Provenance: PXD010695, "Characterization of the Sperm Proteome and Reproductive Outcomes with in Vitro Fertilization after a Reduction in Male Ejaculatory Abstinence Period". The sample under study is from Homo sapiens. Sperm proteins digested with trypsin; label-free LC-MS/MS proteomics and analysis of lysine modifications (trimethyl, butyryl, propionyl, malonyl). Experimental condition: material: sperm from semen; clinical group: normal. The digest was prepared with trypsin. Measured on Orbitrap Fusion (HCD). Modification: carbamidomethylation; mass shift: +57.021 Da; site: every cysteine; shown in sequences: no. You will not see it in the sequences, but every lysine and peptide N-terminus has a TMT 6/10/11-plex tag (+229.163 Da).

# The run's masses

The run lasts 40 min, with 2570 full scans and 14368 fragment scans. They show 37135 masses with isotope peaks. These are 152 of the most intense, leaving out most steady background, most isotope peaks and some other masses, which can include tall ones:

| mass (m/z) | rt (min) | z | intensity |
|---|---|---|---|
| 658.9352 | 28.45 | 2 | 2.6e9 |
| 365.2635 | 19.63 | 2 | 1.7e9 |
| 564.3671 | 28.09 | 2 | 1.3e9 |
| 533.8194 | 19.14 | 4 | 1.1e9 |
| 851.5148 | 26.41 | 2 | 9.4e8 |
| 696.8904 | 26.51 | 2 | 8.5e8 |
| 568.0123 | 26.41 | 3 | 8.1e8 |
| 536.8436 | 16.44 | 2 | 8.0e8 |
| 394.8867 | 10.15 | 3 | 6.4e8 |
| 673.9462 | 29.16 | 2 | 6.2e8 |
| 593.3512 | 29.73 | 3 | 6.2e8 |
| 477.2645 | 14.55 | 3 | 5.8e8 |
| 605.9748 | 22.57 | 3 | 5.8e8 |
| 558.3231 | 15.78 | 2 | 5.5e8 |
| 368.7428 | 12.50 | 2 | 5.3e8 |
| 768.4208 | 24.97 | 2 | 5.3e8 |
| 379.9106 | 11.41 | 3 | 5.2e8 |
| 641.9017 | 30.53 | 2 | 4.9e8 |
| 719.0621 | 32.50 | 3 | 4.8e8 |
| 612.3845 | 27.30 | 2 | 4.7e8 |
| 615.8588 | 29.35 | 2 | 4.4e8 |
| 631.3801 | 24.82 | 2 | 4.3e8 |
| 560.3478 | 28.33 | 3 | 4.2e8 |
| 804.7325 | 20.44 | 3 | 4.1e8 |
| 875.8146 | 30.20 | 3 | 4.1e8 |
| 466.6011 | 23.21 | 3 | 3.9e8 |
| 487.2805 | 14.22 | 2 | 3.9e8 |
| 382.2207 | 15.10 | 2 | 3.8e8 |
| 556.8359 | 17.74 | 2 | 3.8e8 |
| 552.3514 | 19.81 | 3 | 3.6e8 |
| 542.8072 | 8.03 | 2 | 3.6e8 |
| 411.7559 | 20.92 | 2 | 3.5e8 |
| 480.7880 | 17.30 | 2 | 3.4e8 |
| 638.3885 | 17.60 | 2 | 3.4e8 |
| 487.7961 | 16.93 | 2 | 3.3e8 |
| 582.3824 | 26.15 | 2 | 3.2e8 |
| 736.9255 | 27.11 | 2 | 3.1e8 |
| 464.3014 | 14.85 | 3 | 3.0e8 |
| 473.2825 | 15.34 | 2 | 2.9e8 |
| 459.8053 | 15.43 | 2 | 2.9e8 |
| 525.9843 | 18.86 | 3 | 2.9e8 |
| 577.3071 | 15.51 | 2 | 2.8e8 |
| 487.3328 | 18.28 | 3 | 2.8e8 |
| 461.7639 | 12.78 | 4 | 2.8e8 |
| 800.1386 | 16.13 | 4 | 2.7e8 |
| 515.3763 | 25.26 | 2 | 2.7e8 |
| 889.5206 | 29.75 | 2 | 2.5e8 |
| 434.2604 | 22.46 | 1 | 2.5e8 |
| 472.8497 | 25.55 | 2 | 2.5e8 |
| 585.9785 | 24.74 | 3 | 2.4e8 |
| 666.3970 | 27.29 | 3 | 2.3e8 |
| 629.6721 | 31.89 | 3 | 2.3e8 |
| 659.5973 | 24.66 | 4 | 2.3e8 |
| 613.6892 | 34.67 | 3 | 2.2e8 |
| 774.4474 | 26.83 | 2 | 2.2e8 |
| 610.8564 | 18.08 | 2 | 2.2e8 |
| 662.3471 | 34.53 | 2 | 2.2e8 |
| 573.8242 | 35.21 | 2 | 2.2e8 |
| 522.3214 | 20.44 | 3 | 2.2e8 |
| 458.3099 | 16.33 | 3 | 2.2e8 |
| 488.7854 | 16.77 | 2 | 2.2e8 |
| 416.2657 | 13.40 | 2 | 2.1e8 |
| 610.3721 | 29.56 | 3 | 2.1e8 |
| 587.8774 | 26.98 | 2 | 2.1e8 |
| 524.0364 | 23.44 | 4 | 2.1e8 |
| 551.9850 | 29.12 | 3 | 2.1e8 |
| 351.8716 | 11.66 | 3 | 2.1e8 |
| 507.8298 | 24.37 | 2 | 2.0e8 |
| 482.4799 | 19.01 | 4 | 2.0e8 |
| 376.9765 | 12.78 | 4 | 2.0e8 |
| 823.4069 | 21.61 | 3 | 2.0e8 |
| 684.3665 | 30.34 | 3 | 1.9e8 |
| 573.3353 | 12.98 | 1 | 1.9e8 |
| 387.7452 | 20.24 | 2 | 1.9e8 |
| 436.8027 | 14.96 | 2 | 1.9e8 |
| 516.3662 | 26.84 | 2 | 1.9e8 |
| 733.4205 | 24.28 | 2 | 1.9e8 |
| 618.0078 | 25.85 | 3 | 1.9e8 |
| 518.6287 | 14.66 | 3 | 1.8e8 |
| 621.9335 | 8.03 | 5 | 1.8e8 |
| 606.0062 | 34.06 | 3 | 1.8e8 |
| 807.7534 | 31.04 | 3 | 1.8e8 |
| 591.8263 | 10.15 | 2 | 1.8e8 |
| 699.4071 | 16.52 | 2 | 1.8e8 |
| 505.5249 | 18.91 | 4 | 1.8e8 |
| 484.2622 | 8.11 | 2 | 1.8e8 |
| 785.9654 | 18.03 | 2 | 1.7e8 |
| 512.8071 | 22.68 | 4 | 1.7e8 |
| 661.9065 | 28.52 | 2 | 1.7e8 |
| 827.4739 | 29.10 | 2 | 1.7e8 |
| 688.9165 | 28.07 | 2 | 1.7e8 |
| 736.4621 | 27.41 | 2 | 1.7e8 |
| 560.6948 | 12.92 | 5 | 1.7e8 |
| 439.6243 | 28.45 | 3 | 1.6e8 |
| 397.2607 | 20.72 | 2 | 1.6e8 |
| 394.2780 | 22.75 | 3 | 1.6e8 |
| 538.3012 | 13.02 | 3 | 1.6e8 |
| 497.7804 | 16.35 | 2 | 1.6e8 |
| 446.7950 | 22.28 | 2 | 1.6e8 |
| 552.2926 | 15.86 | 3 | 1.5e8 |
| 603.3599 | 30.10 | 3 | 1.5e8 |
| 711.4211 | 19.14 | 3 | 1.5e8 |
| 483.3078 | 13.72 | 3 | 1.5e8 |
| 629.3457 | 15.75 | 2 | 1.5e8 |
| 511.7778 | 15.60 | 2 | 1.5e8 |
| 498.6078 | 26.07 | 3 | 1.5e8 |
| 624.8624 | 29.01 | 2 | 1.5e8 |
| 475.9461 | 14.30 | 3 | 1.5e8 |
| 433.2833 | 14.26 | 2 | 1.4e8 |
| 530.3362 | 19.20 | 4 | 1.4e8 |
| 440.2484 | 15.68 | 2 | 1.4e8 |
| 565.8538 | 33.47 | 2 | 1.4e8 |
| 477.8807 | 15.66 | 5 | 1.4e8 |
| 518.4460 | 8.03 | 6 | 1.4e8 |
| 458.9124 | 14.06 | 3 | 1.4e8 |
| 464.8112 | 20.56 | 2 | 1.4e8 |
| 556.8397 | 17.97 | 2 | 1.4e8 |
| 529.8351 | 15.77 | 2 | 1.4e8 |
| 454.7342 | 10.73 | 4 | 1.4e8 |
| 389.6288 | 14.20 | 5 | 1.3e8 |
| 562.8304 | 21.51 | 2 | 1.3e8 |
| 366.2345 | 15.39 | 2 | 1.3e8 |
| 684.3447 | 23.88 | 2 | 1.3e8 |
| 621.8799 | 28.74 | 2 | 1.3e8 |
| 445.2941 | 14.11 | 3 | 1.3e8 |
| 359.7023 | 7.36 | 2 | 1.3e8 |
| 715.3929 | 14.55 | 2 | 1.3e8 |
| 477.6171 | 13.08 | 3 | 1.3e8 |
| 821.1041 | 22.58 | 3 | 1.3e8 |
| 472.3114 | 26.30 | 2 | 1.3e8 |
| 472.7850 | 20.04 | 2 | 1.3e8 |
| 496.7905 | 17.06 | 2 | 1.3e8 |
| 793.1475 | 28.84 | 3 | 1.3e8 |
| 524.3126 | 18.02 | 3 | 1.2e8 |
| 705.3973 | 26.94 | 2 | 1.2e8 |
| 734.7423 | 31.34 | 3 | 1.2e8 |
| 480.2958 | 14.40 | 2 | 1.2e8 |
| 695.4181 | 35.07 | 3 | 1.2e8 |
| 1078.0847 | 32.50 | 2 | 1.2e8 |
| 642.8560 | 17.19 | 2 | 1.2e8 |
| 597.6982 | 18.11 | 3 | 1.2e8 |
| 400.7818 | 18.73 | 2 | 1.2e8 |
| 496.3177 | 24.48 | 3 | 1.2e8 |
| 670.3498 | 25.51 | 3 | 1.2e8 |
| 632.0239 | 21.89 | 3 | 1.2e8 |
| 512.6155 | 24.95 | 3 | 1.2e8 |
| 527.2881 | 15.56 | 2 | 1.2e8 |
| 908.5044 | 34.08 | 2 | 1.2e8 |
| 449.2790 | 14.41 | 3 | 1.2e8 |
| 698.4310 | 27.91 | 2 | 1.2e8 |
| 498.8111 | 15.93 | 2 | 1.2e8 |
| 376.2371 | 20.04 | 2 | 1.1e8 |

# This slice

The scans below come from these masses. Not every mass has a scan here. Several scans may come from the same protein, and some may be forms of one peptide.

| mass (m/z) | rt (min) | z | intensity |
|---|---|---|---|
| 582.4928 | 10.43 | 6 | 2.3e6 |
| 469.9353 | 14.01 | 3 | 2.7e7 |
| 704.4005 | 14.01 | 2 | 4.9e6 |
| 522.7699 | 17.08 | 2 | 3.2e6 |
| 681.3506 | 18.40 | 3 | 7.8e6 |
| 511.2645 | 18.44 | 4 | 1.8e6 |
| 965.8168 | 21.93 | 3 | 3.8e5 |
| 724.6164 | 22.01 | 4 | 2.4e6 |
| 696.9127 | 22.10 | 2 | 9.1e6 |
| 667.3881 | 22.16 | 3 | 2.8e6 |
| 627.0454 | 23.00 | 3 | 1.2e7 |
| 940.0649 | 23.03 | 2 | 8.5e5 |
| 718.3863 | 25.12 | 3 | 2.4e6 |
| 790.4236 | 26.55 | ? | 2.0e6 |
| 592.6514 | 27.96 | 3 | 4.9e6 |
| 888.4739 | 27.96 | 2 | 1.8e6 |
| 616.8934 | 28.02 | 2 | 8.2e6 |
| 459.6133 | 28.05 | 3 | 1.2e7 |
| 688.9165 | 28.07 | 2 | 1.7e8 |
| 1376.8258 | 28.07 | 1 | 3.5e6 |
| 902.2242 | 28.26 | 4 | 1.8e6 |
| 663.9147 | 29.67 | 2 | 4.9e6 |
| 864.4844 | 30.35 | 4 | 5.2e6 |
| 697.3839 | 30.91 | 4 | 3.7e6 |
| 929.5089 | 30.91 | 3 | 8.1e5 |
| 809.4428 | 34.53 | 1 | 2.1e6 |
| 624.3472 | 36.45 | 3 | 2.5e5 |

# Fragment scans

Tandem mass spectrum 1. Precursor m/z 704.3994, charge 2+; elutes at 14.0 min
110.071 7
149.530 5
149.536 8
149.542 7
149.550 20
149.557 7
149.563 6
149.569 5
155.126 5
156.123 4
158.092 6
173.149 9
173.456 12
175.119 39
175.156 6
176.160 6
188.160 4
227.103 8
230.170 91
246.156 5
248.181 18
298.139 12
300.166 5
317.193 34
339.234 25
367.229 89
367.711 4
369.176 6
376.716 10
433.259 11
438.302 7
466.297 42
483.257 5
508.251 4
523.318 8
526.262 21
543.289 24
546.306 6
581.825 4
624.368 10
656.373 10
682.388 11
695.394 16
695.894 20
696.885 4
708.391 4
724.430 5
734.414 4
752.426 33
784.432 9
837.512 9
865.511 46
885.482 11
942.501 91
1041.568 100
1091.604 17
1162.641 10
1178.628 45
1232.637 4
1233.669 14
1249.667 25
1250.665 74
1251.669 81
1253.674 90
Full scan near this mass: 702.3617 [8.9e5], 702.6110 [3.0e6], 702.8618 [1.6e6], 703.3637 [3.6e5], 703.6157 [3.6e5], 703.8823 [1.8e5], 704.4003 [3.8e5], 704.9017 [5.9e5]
Peptide call: HVGTQLPEAAR (99%)
Peak assignments:
110.071 imm(H)
158.092 y1-NH3
175.119 y1
227.103 internal-PE
230.170 whole tag
246.156 y2
298.139 internal-PEA
300.166 y3-NH3
317.193 y3
339.234 a1
367.229 b1
367.711 b5-H2O^2
369.176 internal-PEAA
376.716 b5^2
433.259 b6^2
438.302 a2
466.297 b2
523.318 b3
526.262 y5-NH3
543.289 y5
546.306 b8^2
581.825 b9^2
624.368 b4
656.373 y6
695.394 p-H2O^2
695.894 p-H2O^2 iso1
724.430 a5
734.414 b5-H2O
752.426 b5
784.432 y7
837.512 a6
865.511 b6
885.482 y8
942.501 y9
1041.568 y10
1091.604 b8
1162.641 b9
1233.669 b10

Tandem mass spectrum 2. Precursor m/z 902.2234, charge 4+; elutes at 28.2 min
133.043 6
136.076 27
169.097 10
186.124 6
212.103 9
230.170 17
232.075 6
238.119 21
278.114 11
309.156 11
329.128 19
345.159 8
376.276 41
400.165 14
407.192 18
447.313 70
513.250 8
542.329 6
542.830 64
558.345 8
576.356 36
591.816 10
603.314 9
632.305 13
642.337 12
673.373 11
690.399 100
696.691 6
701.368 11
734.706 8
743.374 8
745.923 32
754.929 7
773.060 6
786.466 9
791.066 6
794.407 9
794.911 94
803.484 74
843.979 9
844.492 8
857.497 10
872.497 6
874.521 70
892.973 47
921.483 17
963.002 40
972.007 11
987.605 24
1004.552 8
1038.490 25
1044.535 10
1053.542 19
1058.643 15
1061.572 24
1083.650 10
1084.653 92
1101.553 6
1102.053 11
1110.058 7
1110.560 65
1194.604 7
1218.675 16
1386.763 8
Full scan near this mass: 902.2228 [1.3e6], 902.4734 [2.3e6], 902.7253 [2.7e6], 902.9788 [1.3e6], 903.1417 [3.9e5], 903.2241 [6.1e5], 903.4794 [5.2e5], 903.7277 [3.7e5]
Peptide call: T(ph)QGQKTPPPDPVGTYNPACALALNEAK (70%) / TQGQKT(ph)PPPDPVGTYNPACALALNEAK (25%)
Peak assignments (first sequence):
133.043 imm(C(cam))
136.076 imm(Y)
169.097 internal-PA
212.103 internal-NP
230.170 whole tag
232.075 internal-AC
278.114 internal-YN
329.128 internal-PAC
345.159 internal-CAL
376.276 y1
400.165 internal-PACA
407.192 internal-PPPD
447.313 y2
513.250 internal-PACAL
542.830 b6-H3PO4^2
558.345 y3-H2O
576.356 y3
591.816 b6^2
603.314 internal-PPPDPV
632.305 internal-PVGTYN
673.373 y4-NH3
690.399 y4
745.923 b10-H3PO4^2
794.911 b10^2
803.484 y5
843.979 b12-H3PO4^2
857.497 y6-NH3
872.497 b13-H3PO4^2
874.521 y6
892.973 b12^2
921.483 b13^2
963.002 b14-H2O^2
972.007 b14^2
987.605 y7
1004.552 b15-H3PO4^2
1044.535 b15-H2O^2
1053.542 b15^2
1058.643 y8
1061.572 b16-H3PO4^2
1084.653 b6-H3PO4
1101.553 b16-H2O^2
1102.053 b16-NH3^2
1110.560 b16^2
1194.604 b18^2
1218.675 y9
1386.763 y11

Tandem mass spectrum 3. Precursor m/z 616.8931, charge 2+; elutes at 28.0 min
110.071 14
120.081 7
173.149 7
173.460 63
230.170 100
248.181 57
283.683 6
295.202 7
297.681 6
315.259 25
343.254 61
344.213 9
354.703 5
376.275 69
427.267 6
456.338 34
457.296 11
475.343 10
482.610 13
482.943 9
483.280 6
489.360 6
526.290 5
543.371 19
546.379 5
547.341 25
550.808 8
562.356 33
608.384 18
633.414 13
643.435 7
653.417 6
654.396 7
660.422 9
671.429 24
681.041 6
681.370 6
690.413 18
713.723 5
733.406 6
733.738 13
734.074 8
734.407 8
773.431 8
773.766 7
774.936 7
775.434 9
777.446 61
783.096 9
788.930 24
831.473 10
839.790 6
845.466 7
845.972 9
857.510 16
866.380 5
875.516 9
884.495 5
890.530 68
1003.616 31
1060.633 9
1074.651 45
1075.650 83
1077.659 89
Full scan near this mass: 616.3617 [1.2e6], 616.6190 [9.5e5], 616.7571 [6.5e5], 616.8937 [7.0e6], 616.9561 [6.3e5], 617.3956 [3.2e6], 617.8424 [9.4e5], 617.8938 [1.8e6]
Peptide call: LLCGAIK (40%)
Peak assignments:
230.170 whole tag
315.259 a1
343.254 b1
376.275 y1
456.338 b2
489.360 y2
543.371 y3-NH3
608.384 p-NH3^2
777.446 y5
857.510 b6
890.530 y6

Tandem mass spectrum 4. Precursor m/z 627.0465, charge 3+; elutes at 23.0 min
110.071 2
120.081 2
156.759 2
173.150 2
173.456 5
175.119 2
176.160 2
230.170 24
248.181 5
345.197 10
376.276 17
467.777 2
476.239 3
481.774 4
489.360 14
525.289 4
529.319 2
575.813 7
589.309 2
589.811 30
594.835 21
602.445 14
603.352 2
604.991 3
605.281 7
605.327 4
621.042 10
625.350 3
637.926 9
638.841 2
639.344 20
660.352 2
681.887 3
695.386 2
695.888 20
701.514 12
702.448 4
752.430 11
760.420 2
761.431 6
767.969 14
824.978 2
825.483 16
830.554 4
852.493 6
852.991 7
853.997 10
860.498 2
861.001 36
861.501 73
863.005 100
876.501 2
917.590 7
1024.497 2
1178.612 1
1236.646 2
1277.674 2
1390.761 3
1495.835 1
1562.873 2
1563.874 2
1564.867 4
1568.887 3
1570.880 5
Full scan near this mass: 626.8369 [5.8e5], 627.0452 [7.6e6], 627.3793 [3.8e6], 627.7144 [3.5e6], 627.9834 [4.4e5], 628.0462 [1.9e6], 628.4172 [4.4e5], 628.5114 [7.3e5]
Peptide call: DMEKSEVLLK (99%)
Peak assignments:
230.170 whole tag
345.197 b1
376.276 y1
476.239 b2
481.774 b4^2
489.360 y2
525.289 b5^2
589.811 b6^2
602.445 y3
605.281 b3
621.042 p-H2O^3
637.926 y7^2
639.344 b7^2
695.888 b8^2
701.514 y4
702.448 y8^2
752.430 b9^2
767.969 y9^2
830.554 y5
917.590 y6
1178.612 b6
1277.674 b7
1390.761 b8

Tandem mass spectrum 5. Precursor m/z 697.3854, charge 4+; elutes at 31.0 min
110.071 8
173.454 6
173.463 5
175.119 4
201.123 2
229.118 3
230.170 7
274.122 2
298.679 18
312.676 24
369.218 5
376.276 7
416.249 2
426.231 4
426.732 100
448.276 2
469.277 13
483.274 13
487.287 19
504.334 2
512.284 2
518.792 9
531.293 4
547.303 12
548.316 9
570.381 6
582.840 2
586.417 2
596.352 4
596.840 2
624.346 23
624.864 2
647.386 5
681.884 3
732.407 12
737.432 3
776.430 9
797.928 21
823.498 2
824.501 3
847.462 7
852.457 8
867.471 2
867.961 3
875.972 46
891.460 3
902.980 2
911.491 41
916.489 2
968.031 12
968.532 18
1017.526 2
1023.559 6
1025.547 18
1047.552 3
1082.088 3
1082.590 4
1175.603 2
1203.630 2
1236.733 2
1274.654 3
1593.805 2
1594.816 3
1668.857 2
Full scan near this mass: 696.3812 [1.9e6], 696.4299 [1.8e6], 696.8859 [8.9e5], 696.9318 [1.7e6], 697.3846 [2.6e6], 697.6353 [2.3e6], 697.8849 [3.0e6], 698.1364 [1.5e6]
Peptide call: WAHLDIAGVMTNKDEVPYLR (99%)
Peak assignments:
110.071 imm(H)
175.119 y1
201.123 internal-LD-CO
229.118 internal-LD
230.170 whole tag
312.676 b3^2
369.218 b4^2
416.249 b1
426.732 b5^2
469.277 b2-H2O
483.274 b6^2
487.287 b2
518.792 b7^2
531.293 y4-NH3
547.303 b8^2
548.316 y4
596.352 a3
596.840 b9^2
624.346 b3
624.864 y8^2
647.386 y5
681.884 y9^2
732.407 y10^2
737.432 b4
776.430 y6
797.928 y11^2
847.462 y12^2
852.457 b5
875.972 y13^2
891.460 y7
902.980 y14-NH3^2
911.491 y14^2
968.031 y15^2
968.532 y15^2 iso1
1025.547 y16^2
1082.088 y17^2
1082.590 y17^2 iso1

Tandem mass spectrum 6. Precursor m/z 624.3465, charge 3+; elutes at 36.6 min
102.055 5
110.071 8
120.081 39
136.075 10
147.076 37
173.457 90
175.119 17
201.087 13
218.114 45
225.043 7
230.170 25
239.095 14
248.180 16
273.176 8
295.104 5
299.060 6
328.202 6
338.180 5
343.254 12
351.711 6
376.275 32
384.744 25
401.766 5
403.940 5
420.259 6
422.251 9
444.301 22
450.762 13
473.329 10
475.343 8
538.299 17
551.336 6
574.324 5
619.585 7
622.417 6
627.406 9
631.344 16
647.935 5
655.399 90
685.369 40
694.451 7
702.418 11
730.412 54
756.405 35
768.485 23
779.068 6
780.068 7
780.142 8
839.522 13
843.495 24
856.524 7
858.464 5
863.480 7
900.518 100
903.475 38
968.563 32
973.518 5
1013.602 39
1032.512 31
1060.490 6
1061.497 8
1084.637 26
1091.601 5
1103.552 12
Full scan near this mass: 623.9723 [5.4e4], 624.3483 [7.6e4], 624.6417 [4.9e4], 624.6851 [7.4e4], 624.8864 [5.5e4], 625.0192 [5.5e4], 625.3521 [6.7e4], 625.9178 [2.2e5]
Peptide call: ITPNLAEFAFSLYR (99%)
Peak assignments:
102.055 imm(E)
120.081 imm(F)
136.075 imm(Y)
175.119 y1
230.170 whole tag
338.180 y2
343.254 b1
444.301 b2
538.299 y4
627.406 a4
655.399 b4
685.369 y5
756.405 y6
768.485 b5
839.522 b6
903.475 y7
968.563 b7
1032.512 y8
1103.552 y9

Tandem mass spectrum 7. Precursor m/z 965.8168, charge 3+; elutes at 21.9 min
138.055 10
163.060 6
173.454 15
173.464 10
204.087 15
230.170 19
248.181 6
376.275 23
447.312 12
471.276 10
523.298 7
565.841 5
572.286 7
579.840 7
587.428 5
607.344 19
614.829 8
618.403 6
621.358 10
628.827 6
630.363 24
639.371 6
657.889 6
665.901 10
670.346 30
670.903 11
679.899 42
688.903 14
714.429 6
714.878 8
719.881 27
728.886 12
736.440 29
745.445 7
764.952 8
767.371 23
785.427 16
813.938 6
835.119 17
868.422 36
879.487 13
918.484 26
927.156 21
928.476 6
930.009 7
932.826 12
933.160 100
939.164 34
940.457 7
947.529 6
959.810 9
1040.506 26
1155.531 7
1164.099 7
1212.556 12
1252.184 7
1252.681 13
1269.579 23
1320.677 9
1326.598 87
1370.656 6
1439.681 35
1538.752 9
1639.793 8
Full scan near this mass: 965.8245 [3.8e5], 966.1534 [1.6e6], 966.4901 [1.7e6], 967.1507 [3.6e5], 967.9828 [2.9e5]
Peptide call: ATS(ph)KGCITVIGGGDTATCCAK (75%) / AT(ph)SKGCITVIGGGDTATCCAK (20%)
Peak assignments (first sequence):
230.170 whole tag
376.275 y1
447.312 y2
471.276 b3-H3PO4
523.298 b6-H3PO4^2
572.286 b6^2
579.840 b7-H3PO4^2
607.344 y3
628.827 b7^2
630.363 b8-H3PO4^2
670.346 b8-H2O^2
679.899 b9-H3PO4^2
719.881 b9-H2O^2
728.886 b9^2
736.440 b10-H3PO4^2
764.952 b11-H3PO4^2
767.371 y4
785.427 b10^2
813.938 b11^2
868.422 y5
879.487 b14-H3PO4^2
928.476 b14^2
930.009 b15-H3PO4^2
933.160 p-H3PO4^3
959.810 p-H2O^3
1040.506 y7
1155.531 y8
1164.099 y18^2
1212.556 y9
1269.579 y10
1326.598 y11
1439.681 y12
1538.752 y13
1639.793 y14

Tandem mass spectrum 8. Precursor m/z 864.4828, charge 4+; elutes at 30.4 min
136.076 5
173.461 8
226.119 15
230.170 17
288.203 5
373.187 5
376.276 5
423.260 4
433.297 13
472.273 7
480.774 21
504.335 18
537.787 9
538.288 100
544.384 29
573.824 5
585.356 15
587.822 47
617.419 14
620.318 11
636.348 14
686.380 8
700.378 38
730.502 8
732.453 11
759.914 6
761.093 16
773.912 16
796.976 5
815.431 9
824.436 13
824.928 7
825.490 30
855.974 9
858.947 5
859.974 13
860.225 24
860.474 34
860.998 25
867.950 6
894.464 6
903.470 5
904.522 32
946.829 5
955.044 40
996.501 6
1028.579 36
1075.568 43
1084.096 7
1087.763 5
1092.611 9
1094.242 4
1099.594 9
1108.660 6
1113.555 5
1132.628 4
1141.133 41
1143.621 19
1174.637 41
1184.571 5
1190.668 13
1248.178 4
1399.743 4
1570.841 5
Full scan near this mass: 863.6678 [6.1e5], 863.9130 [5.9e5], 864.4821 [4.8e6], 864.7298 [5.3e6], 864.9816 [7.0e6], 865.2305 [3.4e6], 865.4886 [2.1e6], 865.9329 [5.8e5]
Peptide call: EKEDDVPQFTSAGENFDKLLAGK (99%)
Peak assignments:
226.119 internal-PQ
230.170 whole tag
373.187 internal-PQF
376.276 y1
423.260 b3^2
433.297 y2
480.774 b4^2
504.335 y3
538.288 b5^2
544.384 y6^2
587.822 b6^2
617.419 y4
636.348 b7^2
700.378 b8^2
730.502 y5
732.453 y9^2
761.093 y17^3
773.912 b9^2
796.976 y10^2
815.431 b10-H2O^2
824.436 b10^2
825.490 y11^2
858.947 b11-H2O^2
859.974 p-H2O^4
860.225 p-NH3^4
860.474 p-NH3^4 iso1
860.998 y12^2
867.950 b11^2
894.464 b12-H2O^2
903.470 b12^2
904.522 y13^2
946.829 b19^3
955.044 y14^2
996.501 b14^2
1028.579 y15^2
1075.568 b5
1084.096 y16-NH3^2
1087.763 y6
1092.611 y16^2
1132.628 y17-NH3^2
1141.133 y17^2
1174.637 b6
1184.571 b17^2
1190.668 y18^2
1248.178 y19^2
1399.743 b8
Likely co-fragmented peptide: NQLPLVVDAICTR (2+), giving b2 472.273, b3 585.356, y5 620.318, b8 1108.660, y10 1143.621

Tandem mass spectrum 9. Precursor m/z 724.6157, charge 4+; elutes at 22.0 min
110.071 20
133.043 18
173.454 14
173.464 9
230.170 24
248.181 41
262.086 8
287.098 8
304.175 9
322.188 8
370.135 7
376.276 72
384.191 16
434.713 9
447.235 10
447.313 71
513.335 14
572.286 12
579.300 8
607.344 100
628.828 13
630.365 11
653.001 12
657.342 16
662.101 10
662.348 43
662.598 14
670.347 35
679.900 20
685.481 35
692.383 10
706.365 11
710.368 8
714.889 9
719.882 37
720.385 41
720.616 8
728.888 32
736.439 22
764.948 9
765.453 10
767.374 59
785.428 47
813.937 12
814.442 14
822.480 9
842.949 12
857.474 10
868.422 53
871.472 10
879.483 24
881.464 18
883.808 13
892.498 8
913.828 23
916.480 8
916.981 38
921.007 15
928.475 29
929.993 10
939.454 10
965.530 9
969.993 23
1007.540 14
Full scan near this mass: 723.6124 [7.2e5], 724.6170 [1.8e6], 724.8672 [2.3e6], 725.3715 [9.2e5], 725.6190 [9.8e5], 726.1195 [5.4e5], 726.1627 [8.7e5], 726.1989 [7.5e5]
Peptide call: ATS(ph)KGCITVIGGGDTATCCAK (55%) / AT(ph)SKGCITVIGGGDTATCCAK (40%)
Peak assignments (first sequence):
133.043 imm(C(cam))
230.170 whole tag
262.086 internal-TC
287.098 internal-GGGD
304.175 y3^2
376.276 y1
384.191 y4^2
434.713 y5^2
447.313 y2
572.286 b6^2
607.344 y3
628.828 b7^2
630.365 b8-H3PO4^2
670.347 b8-H2O^2
679.900 b9-H3PO4^2
719.882 b9-H2O^2
720.385 b9-H2O^2 iso1
728.888 b9^2
736.439 b10-H3PO4^2
764.948 b11-H3PO4^2
765.453 b11-H3PO4^2 iso1
767.374 y4
785.428 b10^2
813.937 b11^2
814.442 b11^2 iso1
868.422 y5
879.483 b14-H3PO4^2
928.475 b14^2
939.454 y6
965.530 b5-H2O
969.993 b15-H2O^2

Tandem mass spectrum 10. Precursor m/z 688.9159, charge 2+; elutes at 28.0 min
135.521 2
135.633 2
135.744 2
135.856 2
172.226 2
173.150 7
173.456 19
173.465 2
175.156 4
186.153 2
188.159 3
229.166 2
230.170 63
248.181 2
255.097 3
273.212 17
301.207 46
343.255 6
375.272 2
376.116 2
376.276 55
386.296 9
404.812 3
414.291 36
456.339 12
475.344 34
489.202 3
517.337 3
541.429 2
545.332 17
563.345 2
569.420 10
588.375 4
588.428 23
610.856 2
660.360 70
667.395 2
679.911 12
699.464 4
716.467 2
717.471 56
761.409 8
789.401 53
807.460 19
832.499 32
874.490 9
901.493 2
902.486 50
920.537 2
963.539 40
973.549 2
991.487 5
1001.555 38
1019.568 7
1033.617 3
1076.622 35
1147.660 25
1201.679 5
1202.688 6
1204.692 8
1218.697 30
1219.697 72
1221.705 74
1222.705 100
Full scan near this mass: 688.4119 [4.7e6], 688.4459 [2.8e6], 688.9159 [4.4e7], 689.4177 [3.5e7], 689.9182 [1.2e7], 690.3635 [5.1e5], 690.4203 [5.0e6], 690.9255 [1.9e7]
Peptide call: ALMDEIVK (99%)
Peak assignments:
230.170 whole tag
273.212 a1
301.207 b1
376.116 internal-MDE
376.276 y1
386.296 a2
414.291 b2
475.344 y2
489.202 internal-LMDE
517.337 a3
545.332 b3
588.428 y3
660.360 b4
679.911 p-H2O^2
699.464 y4-H2O
717.471 y4
761.409 a5
789.401 b5
832.499 y5
874.490 a6
902.486 b6
963.539 y6
1001.555 b7
1076.622 y7

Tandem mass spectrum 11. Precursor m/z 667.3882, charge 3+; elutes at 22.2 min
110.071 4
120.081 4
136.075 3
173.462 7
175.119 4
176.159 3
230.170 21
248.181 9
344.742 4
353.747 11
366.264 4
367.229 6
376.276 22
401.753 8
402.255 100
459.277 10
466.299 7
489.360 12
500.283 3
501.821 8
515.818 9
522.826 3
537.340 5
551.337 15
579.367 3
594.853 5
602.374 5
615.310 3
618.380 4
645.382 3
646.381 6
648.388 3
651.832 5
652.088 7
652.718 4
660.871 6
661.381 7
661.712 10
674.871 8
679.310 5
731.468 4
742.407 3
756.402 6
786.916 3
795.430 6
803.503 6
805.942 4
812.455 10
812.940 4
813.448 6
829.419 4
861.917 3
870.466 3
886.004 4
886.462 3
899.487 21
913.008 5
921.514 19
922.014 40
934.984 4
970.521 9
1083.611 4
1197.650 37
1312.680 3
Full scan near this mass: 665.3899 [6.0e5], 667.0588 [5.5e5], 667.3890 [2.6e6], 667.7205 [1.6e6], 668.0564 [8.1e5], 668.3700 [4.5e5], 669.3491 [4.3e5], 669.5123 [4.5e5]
Peptide call: TKN(deam)NLASCYLK (99%)
Peak assignments:
136.075 imm(Y)
230.170 whole tag
344.742 b2^2
376.276 y1
402.255 b3^2
459.277 b4^2
489.360 y2
515.818 b5^2
551.337 b6^2
594.853 b7^2
661.381 p-H2O^3
661.712 p-NH3^3
674.871 b8^2
756.402 b9^2
795.430 y4-NH3
803.503 b3
812.455 y4
812.940 b10^2
813.448 b10^2 iso1
899.487 y5
970.521 y6
1083.611 y7
1197.650 y8
1312.680 y9

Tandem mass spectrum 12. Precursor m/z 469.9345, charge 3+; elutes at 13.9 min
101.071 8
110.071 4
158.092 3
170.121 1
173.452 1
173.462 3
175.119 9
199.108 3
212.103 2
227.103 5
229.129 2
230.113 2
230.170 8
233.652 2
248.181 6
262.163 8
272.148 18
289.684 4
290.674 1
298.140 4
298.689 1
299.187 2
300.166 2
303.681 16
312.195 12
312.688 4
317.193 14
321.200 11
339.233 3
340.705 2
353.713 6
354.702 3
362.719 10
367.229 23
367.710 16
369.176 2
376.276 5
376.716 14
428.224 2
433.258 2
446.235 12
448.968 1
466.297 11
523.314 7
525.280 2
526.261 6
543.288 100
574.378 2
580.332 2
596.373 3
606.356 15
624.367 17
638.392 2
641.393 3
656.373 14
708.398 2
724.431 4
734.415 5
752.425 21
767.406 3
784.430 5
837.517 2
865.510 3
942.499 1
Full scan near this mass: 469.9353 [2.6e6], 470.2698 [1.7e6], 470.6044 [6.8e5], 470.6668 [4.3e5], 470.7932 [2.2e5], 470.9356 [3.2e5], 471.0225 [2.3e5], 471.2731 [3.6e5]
The same neutral mass as scan 1, at another charge and at about the same time. Recurring here: scan 1's b6, b6^2, y1, y3, y5, y6, y7 and y9.
Peptide call: HVGTQLPEAAR (99%)
Peak assignments:
101.071 imm(Q)
110.071 imm(H)
158.092 y1-NH3
175.119 y1
199.108 internal-PE-CO
212.103 internal-TQ-H2O
227.103 internal-PE
229.129 y2-NH3
230.113 internal-TQ
230.170 whole tag
233.652 b2^2
262.163 b3^2
272.148 y5^2
298.140 internal-PEA
300.166 y3-NH3
303.681 b4-H2O^2
312.688 b4^2
317.193 y3
339.233 a1
367.229 b1
367.710 b5-H2O^2
369.176 internal-PEAA
376.716 b5^2
428.224 y4-H2O
433.258 b6^2
446.235 y4
466.297 b2
523.314 b3
525.280 y5-H2O
526.261 y5-NH3
543.288 y5
596.373 a4
606.356 b4-H2O
624.367 b4
656.373 y6
724.431 a5
734.415 b5-H2O
752.425 b5
767.406 y7-NH3
784.430 y7
837.517 a6
865.510 b6
942.499 y9

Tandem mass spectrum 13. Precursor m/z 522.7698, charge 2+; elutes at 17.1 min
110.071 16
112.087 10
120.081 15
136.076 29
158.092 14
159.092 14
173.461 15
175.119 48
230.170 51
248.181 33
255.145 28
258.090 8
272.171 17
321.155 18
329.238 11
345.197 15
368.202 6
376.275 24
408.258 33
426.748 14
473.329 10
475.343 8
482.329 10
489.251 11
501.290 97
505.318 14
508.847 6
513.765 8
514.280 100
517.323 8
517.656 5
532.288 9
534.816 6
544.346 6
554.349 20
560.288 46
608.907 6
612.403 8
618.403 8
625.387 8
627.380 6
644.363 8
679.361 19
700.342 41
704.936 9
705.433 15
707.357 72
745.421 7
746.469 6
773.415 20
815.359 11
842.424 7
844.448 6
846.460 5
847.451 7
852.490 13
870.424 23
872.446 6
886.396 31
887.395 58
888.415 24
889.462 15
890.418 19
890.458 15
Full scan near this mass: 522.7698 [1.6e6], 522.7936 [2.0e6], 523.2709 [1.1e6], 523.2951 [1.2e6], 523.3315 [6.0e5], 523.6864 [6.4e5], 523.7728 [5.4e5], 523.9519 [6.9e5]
Peptide call: DGSAFYR (95%)
Peak assignments:
112.087 imm(R-NH3)
120.081 imm(F)
136.076 imm(Y)
158.092 y1-NH3
175.119 y1
230.170 whole tag
321.155 y2-NH3
345.197 b1
489.251 b3
513.765 p-H2O^2
560.288 b4
679.361 a5
700.342 y6
707.357 b5
842.424 a6
870.424 b6

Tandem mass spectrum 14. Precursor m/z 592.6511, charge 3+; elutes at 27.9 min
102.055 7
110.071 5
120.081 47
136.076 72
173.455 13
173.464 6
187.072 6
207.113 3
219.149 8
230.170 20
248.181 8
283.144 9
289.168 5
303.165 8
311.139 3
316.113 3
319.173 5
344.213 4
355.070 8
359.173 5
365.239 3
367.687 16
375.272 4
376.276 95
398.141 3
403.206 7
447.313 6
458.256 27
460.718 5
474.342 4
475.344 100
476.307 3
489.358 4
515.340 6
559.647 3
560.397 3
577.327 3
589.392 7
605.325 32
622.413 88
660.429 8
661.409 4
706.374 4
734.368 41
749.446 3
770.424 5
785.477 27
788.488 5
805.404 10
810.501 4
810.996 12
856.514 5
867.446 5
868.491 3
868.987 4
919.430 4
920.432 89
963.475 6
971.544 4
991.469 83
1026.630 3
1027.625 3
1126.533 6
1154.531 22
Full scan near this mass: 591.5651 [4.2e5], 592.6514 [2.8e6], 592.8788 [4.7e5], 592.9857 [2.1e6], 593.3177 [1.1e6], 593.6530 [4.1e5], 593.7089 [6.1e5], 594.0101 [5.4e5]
Peptide call: NNFEADAYFVK (99%)
Peak assignments:
102.055 imm(E)
120.081 imm(F)
136.076 imm(Y)
187.072 internal-AD
230.170 whole tag
283.144 internal-YF-CO
311.139 internal-YF
316.113 internal-EAD
344.213 b1
376.276 y1
458.256 b2
475.344 y2
577.327 a3
605.325 b3
622.413 y3
706.374 a4
734.368 b4
785.477 y4
805.404 b5
856.514 y5
920.432 b6
963.475 a7
971.544 y6
991.469 b7
1126.533 a8
1154.531 b8

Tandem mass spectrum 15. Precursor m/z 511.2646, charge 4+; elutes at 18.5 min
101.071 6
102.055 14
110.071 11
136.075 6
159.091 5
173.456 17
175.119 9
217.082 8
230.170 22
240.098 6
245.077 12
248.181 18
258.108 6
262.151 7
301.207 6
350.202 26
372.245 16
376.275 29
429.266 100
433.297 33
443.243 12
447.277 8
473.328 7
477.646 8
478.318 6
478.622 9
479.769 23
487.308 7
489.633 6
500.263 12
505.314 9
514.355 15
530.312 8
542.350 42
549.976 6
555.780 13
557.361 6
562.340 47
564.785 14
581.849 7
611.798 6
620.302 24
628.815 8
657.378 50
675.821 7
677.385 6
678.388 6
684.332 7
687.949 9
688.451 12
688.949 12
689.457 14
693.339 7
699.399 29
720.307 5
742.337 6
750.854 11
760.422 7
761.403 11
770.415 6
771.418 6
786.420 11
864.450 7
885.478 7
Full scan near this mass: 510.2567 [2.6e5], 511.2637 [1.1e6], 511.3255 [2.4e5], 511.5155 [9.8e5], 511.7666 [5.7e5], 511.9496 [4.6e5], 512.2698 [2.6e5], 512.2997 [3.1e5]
Peptide call: AAGIDEQENWHEGK (99%)
Peak assignments:
101.071 imm(Q)
102.055 imm(E)
110.071 imm(H)
159.091 imm(W)
217.082 internal-DE-CO
230.170 whole tag
240.098 internal-EQ-H2O
245.077 internal-DE
258.108 internal-EQ
301.207 b1
350.202 y4^2
372.245 b2
376.275 y1
429.266 b3
433.297 y2
443.243 y5^2
500.263 y6^2
514.355 a4
542.350 b4
555.780 y7-H2O^2
562.340 y3
564.785 y7^2
620.302 y8-NH3^2
628.815 y8^2
657.378 b5
684.332 y9-H2O^2
693.339 y9^2
699.399 y4
742.337 y10-NH3^2
750.854 y10^2
786.420 b6
885.478 y5

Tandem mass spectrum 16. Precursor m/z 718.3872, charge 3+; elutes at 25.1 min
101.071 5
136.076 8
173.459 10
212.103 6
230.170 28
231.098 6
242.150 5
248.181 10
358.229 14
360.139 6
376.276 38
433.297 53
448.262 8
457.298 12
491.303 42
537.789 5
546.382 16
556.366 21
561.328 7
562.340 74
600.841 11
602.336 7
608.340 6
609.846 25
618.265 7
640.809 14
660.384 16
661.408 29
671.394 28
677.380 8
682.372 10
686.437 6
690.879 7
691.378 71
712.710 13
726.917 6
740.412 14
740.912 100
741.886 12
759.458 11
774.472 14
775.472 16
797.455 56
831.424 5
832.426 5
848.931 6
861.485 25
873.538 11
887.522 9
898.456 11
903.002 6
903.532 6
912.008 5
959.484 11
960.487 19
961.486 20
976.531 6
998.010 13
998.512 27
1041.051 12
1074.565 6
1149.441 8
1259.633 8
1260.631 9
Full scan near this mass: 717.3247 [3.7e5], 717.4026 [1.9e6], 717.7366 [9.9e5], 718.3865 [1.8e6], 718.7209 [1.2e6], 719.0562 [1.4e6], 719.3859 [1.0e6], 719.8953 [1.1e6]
Peptide call: QVVDCQLADVNNIGK plus a sodium ion in place of a proton (+21.982 Da), site not determined (90%)
Peak assignments:
101.071 imm(Q)
230.170 whole tag
358.229 b1
376.276 y1
433.297 y2
457.298 b2
546.382 y3
556.366 b3
671.394 b4
712.710 p-NH3^3
741.886 y11^2
774.472 y5
831.424 b5
832.426 b5 iso1
848.931 y13^2
873.538 y6
898.456 y14^2
959.484 b6

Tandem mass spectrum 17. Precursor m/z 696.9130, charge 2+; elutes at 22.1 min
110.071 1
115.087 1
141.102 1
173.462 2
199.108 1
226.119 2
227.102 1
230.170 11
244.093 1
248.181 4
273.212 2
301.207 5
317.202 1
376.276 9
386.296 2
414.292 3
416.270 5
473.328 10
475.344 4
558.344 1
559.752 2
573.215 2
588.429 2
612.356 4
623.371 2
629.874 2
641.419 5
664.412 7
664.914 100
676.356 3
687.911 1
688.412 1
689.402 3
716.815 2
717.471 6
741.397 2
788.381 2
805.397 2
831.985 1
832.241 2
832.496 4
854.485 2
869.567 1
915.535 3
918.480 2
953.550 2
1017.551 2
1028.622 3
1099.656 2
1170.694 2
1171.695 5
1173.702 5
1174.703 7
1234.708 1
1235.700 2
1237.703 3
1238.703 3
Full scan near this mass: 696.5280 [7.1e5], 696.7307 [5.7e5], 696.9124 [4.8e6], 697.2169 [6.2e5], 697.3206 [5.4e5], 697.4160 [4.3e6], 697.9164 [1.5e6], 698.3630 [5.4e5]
Against scan 10, the neutral mass is about 15.99 Da heavier. The peaks in common include scan 10's b1, b2, y1, y2, y3, y4 and y5. Shifted by that mass: scan 10's b4 to 676.356, b5 to 805.397, b6 to 918.480, b7 to 1017.551.
Peptide call: ALM(ox)DEIVK (99%)
Peak assignments:
230.170 whole tag
273.212 a1
301.207 b1
376.276 y1
386.296 a2
414.292 b2
475.344 y2
588.429 y3
612.356 b4-CH4SO
664.914 p-CH4SO^2
676.356 b4
687.911 p-H2O^2
688.412 p-H2O^2 iso1
717.471 y4
741.397 b5-CH4SO
805.397 b5
832.496 y5
854.485 b6-CH4SO
915.535 y6-CH4SO
918.480 b6
953.550 b7-CH4SO
1017.551 b7
1028.622 y7-CH4SO

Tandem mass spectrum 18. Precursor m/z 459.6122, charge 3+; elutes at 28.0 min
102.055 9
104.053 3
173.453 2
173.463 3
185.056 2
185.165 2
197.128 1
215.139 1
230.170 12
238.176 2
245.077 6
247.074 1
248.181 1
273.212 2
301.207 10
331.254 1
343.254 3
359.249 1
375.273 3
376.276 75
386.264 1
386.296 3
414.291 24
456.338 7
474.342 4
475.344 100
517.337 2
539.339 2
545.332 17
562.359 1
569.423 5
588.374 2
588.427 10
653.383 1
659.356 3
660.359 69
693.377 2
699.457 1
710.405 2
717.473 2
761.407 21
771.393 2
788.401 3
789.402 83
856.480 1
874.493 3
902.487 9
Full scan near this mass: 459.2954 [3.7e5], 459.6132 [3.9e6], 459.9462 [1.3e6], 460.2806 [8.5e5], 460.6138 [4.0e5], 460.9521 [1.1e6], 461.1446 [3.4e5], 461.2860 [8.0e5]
Same neutral mass as scan 10, at another charge and at about the same time. The peaks in common include scan 10's b3, b4, b5, b6, y1, y2, y3 and y4.
Peptide call: ALMDEIVK (99%)
Peak assignments:
102.055 imm(E)
104.053 imm(M)
230.170 whole tag
238.176 y2^2
245.077 internal-DE
247.074 internal-MD
273.212 a1
301.207 b1
359.249 y1-NH3
376.276 y1
386.296 a2
414.291 b2
475.344 y2
517.337 a3
545.332 b3
588.427 y3
660.359 b4
699.457 y4-H2O
717.473 y4
761.407 a5
771.393 b5-H2O
789.402 b5
874.493 a6
902.487 b6

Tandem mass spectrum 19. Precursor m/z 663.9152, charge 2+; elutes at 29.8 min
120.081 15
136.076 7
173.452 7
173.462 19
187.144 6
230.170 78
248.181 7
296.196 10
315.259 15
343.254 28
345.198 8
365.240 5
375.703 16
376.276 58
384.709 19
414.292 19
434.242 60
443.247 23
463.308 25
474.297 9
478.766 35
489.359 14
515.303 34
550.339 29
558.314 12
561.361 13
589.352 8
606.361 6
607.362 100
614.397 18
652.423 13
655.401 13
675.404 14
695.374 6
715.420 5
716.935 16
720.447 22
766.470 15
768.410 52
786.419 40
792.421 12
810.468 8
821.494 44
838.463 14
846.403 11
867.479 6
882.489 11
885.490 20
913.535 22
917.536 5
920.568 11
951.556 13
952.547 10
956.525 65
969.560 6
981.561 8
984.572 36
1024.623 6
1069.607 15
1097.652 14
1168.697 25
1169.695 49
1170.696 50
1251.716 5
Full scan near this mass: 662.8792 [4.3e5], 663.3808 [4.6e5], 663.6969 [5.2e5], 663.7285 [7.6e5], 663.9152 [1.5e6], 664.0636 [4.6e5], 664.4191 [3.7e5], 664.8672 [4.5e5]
Peptide call: LAFNYLK (99%)
Peak assignments:
120.081 imm(F)
136.076 imm(Y)
230.170 whole tag
315.259 a1
343.254 b1
376.276 y1
414.292 b2
489.359 y2
561.361 b3
652.423 y3
655.401 p-NH3^2
675.404 b4
766.470 y4
810.468 a5
838.463 b5
913.535 y5
951.556 b6
984.572 y6

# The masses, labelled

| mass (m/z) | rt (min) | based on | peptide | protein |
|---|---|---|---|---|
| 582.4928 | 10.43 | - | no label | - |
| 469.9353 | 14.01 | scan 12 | HVGTQLPEAAR | TEKTL1 |
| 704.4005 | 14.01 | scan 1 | HVGTQLPEAAR | TEKTL1 |
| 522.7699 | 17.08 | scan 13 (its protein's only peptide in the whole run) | DGSAFYR | TECPR1 (rests on one peptide) |
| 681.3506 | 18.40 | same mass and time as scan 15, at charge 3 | AAGIDEQENWHEGK | LAP3 |
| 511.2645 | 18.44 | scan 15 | AAGIDEQENWHEGK | LAP3 |
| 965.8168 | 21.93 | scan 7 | ATS(ph)KGCITVIGGGDTATCCAK (site uncertain) | PGK2 |
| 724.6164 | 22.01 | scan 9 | ATS(ph)KGCITVIGGGDTATCCAK (site uncertain) | PGK2 |
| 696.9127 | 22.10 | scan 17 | ALM(ox)DEIVK | PGK2 |
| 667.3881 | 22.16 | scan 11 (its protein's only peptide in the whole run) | TKN(deam)NLASCYLK | KLC4 (or a close relative) (rests on one peptide) |
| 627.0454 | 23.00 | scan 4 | DMEKSEVLLK | TEKTL1 |
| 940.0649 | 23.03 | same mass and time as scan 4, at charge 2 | DMEKSEVLLK | TEKTL1 |
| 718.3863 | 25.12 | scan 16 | QVVDCQLADVNNIGK with a sodium ion in place of a proton (+21.982 Da) (unlocalised) | LAP3 |
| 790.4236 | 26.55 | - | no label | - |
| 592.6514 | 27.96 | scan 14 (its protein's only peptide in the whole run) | NNFEADAYFVK | ITFG1 (rests on one peptide) |
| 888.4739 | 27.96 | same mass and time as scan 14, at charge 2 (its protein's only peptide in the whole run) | NNFEADAYFVK | ITFG1 (rests on one peptide) |
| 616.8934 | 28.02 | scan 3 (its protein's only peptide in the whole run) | LLCGAIK (only a guess) | FMO2, if the peptide is right (rests on one peptide) |
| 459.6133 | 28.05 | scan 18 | ALMDEIVK | PGK2 |
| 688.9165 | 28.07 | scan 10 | ALMDEIVK | PGK2 |
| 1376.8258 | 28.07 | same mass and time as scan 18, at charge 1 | ALMDEIVK | PGK2 |
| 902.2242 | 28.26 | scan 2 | T(ph)QGQKTPPPDPVGTYNPACALALNEAK (site uncertain) | TEKTL1 |
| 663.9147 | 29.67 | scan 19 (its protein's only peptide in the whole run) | LAFNYLK | TTC21A (or a close relative) (rests on one peptide) |
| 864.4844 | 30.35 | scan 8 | EKEDDVPQFTSAGENFDKLLAGK | LAP3 |
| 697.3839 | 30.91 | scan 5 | WAHLDIAGVMTNKDEVPYLR | LAP3 |
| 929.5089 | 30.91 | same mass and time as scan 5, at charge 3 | WAHLDIAGVMTNKDEVPYLR | LAP3 |
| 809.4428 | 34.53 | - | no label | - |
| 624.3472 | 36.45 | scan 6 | ITPNLAEFAFSLYR | SERPINA1 |

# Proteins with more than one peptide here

- Scans 1, 2, 4 and 12: 3 peptides of Tektin-like protein 1 (TEKTL1, Q8IYK2). These scans cover residues 216-225, 275-301 and 404-414 of its 499 residues.
- Scans 5, 8, 15 and 16: 4 peptides of Cytosol aminopeptidase (LAP3, P28838). These scans cover residues 44-66, 105-118, 441-455 and 477-496 of its 519 residues.
- Scans 7, 9, 10, 17 and 18: 2 peptides of Phosphoglycerate kinase 2 (PGK2, P07205). These scans cover residues 354-382 of its 417 residues.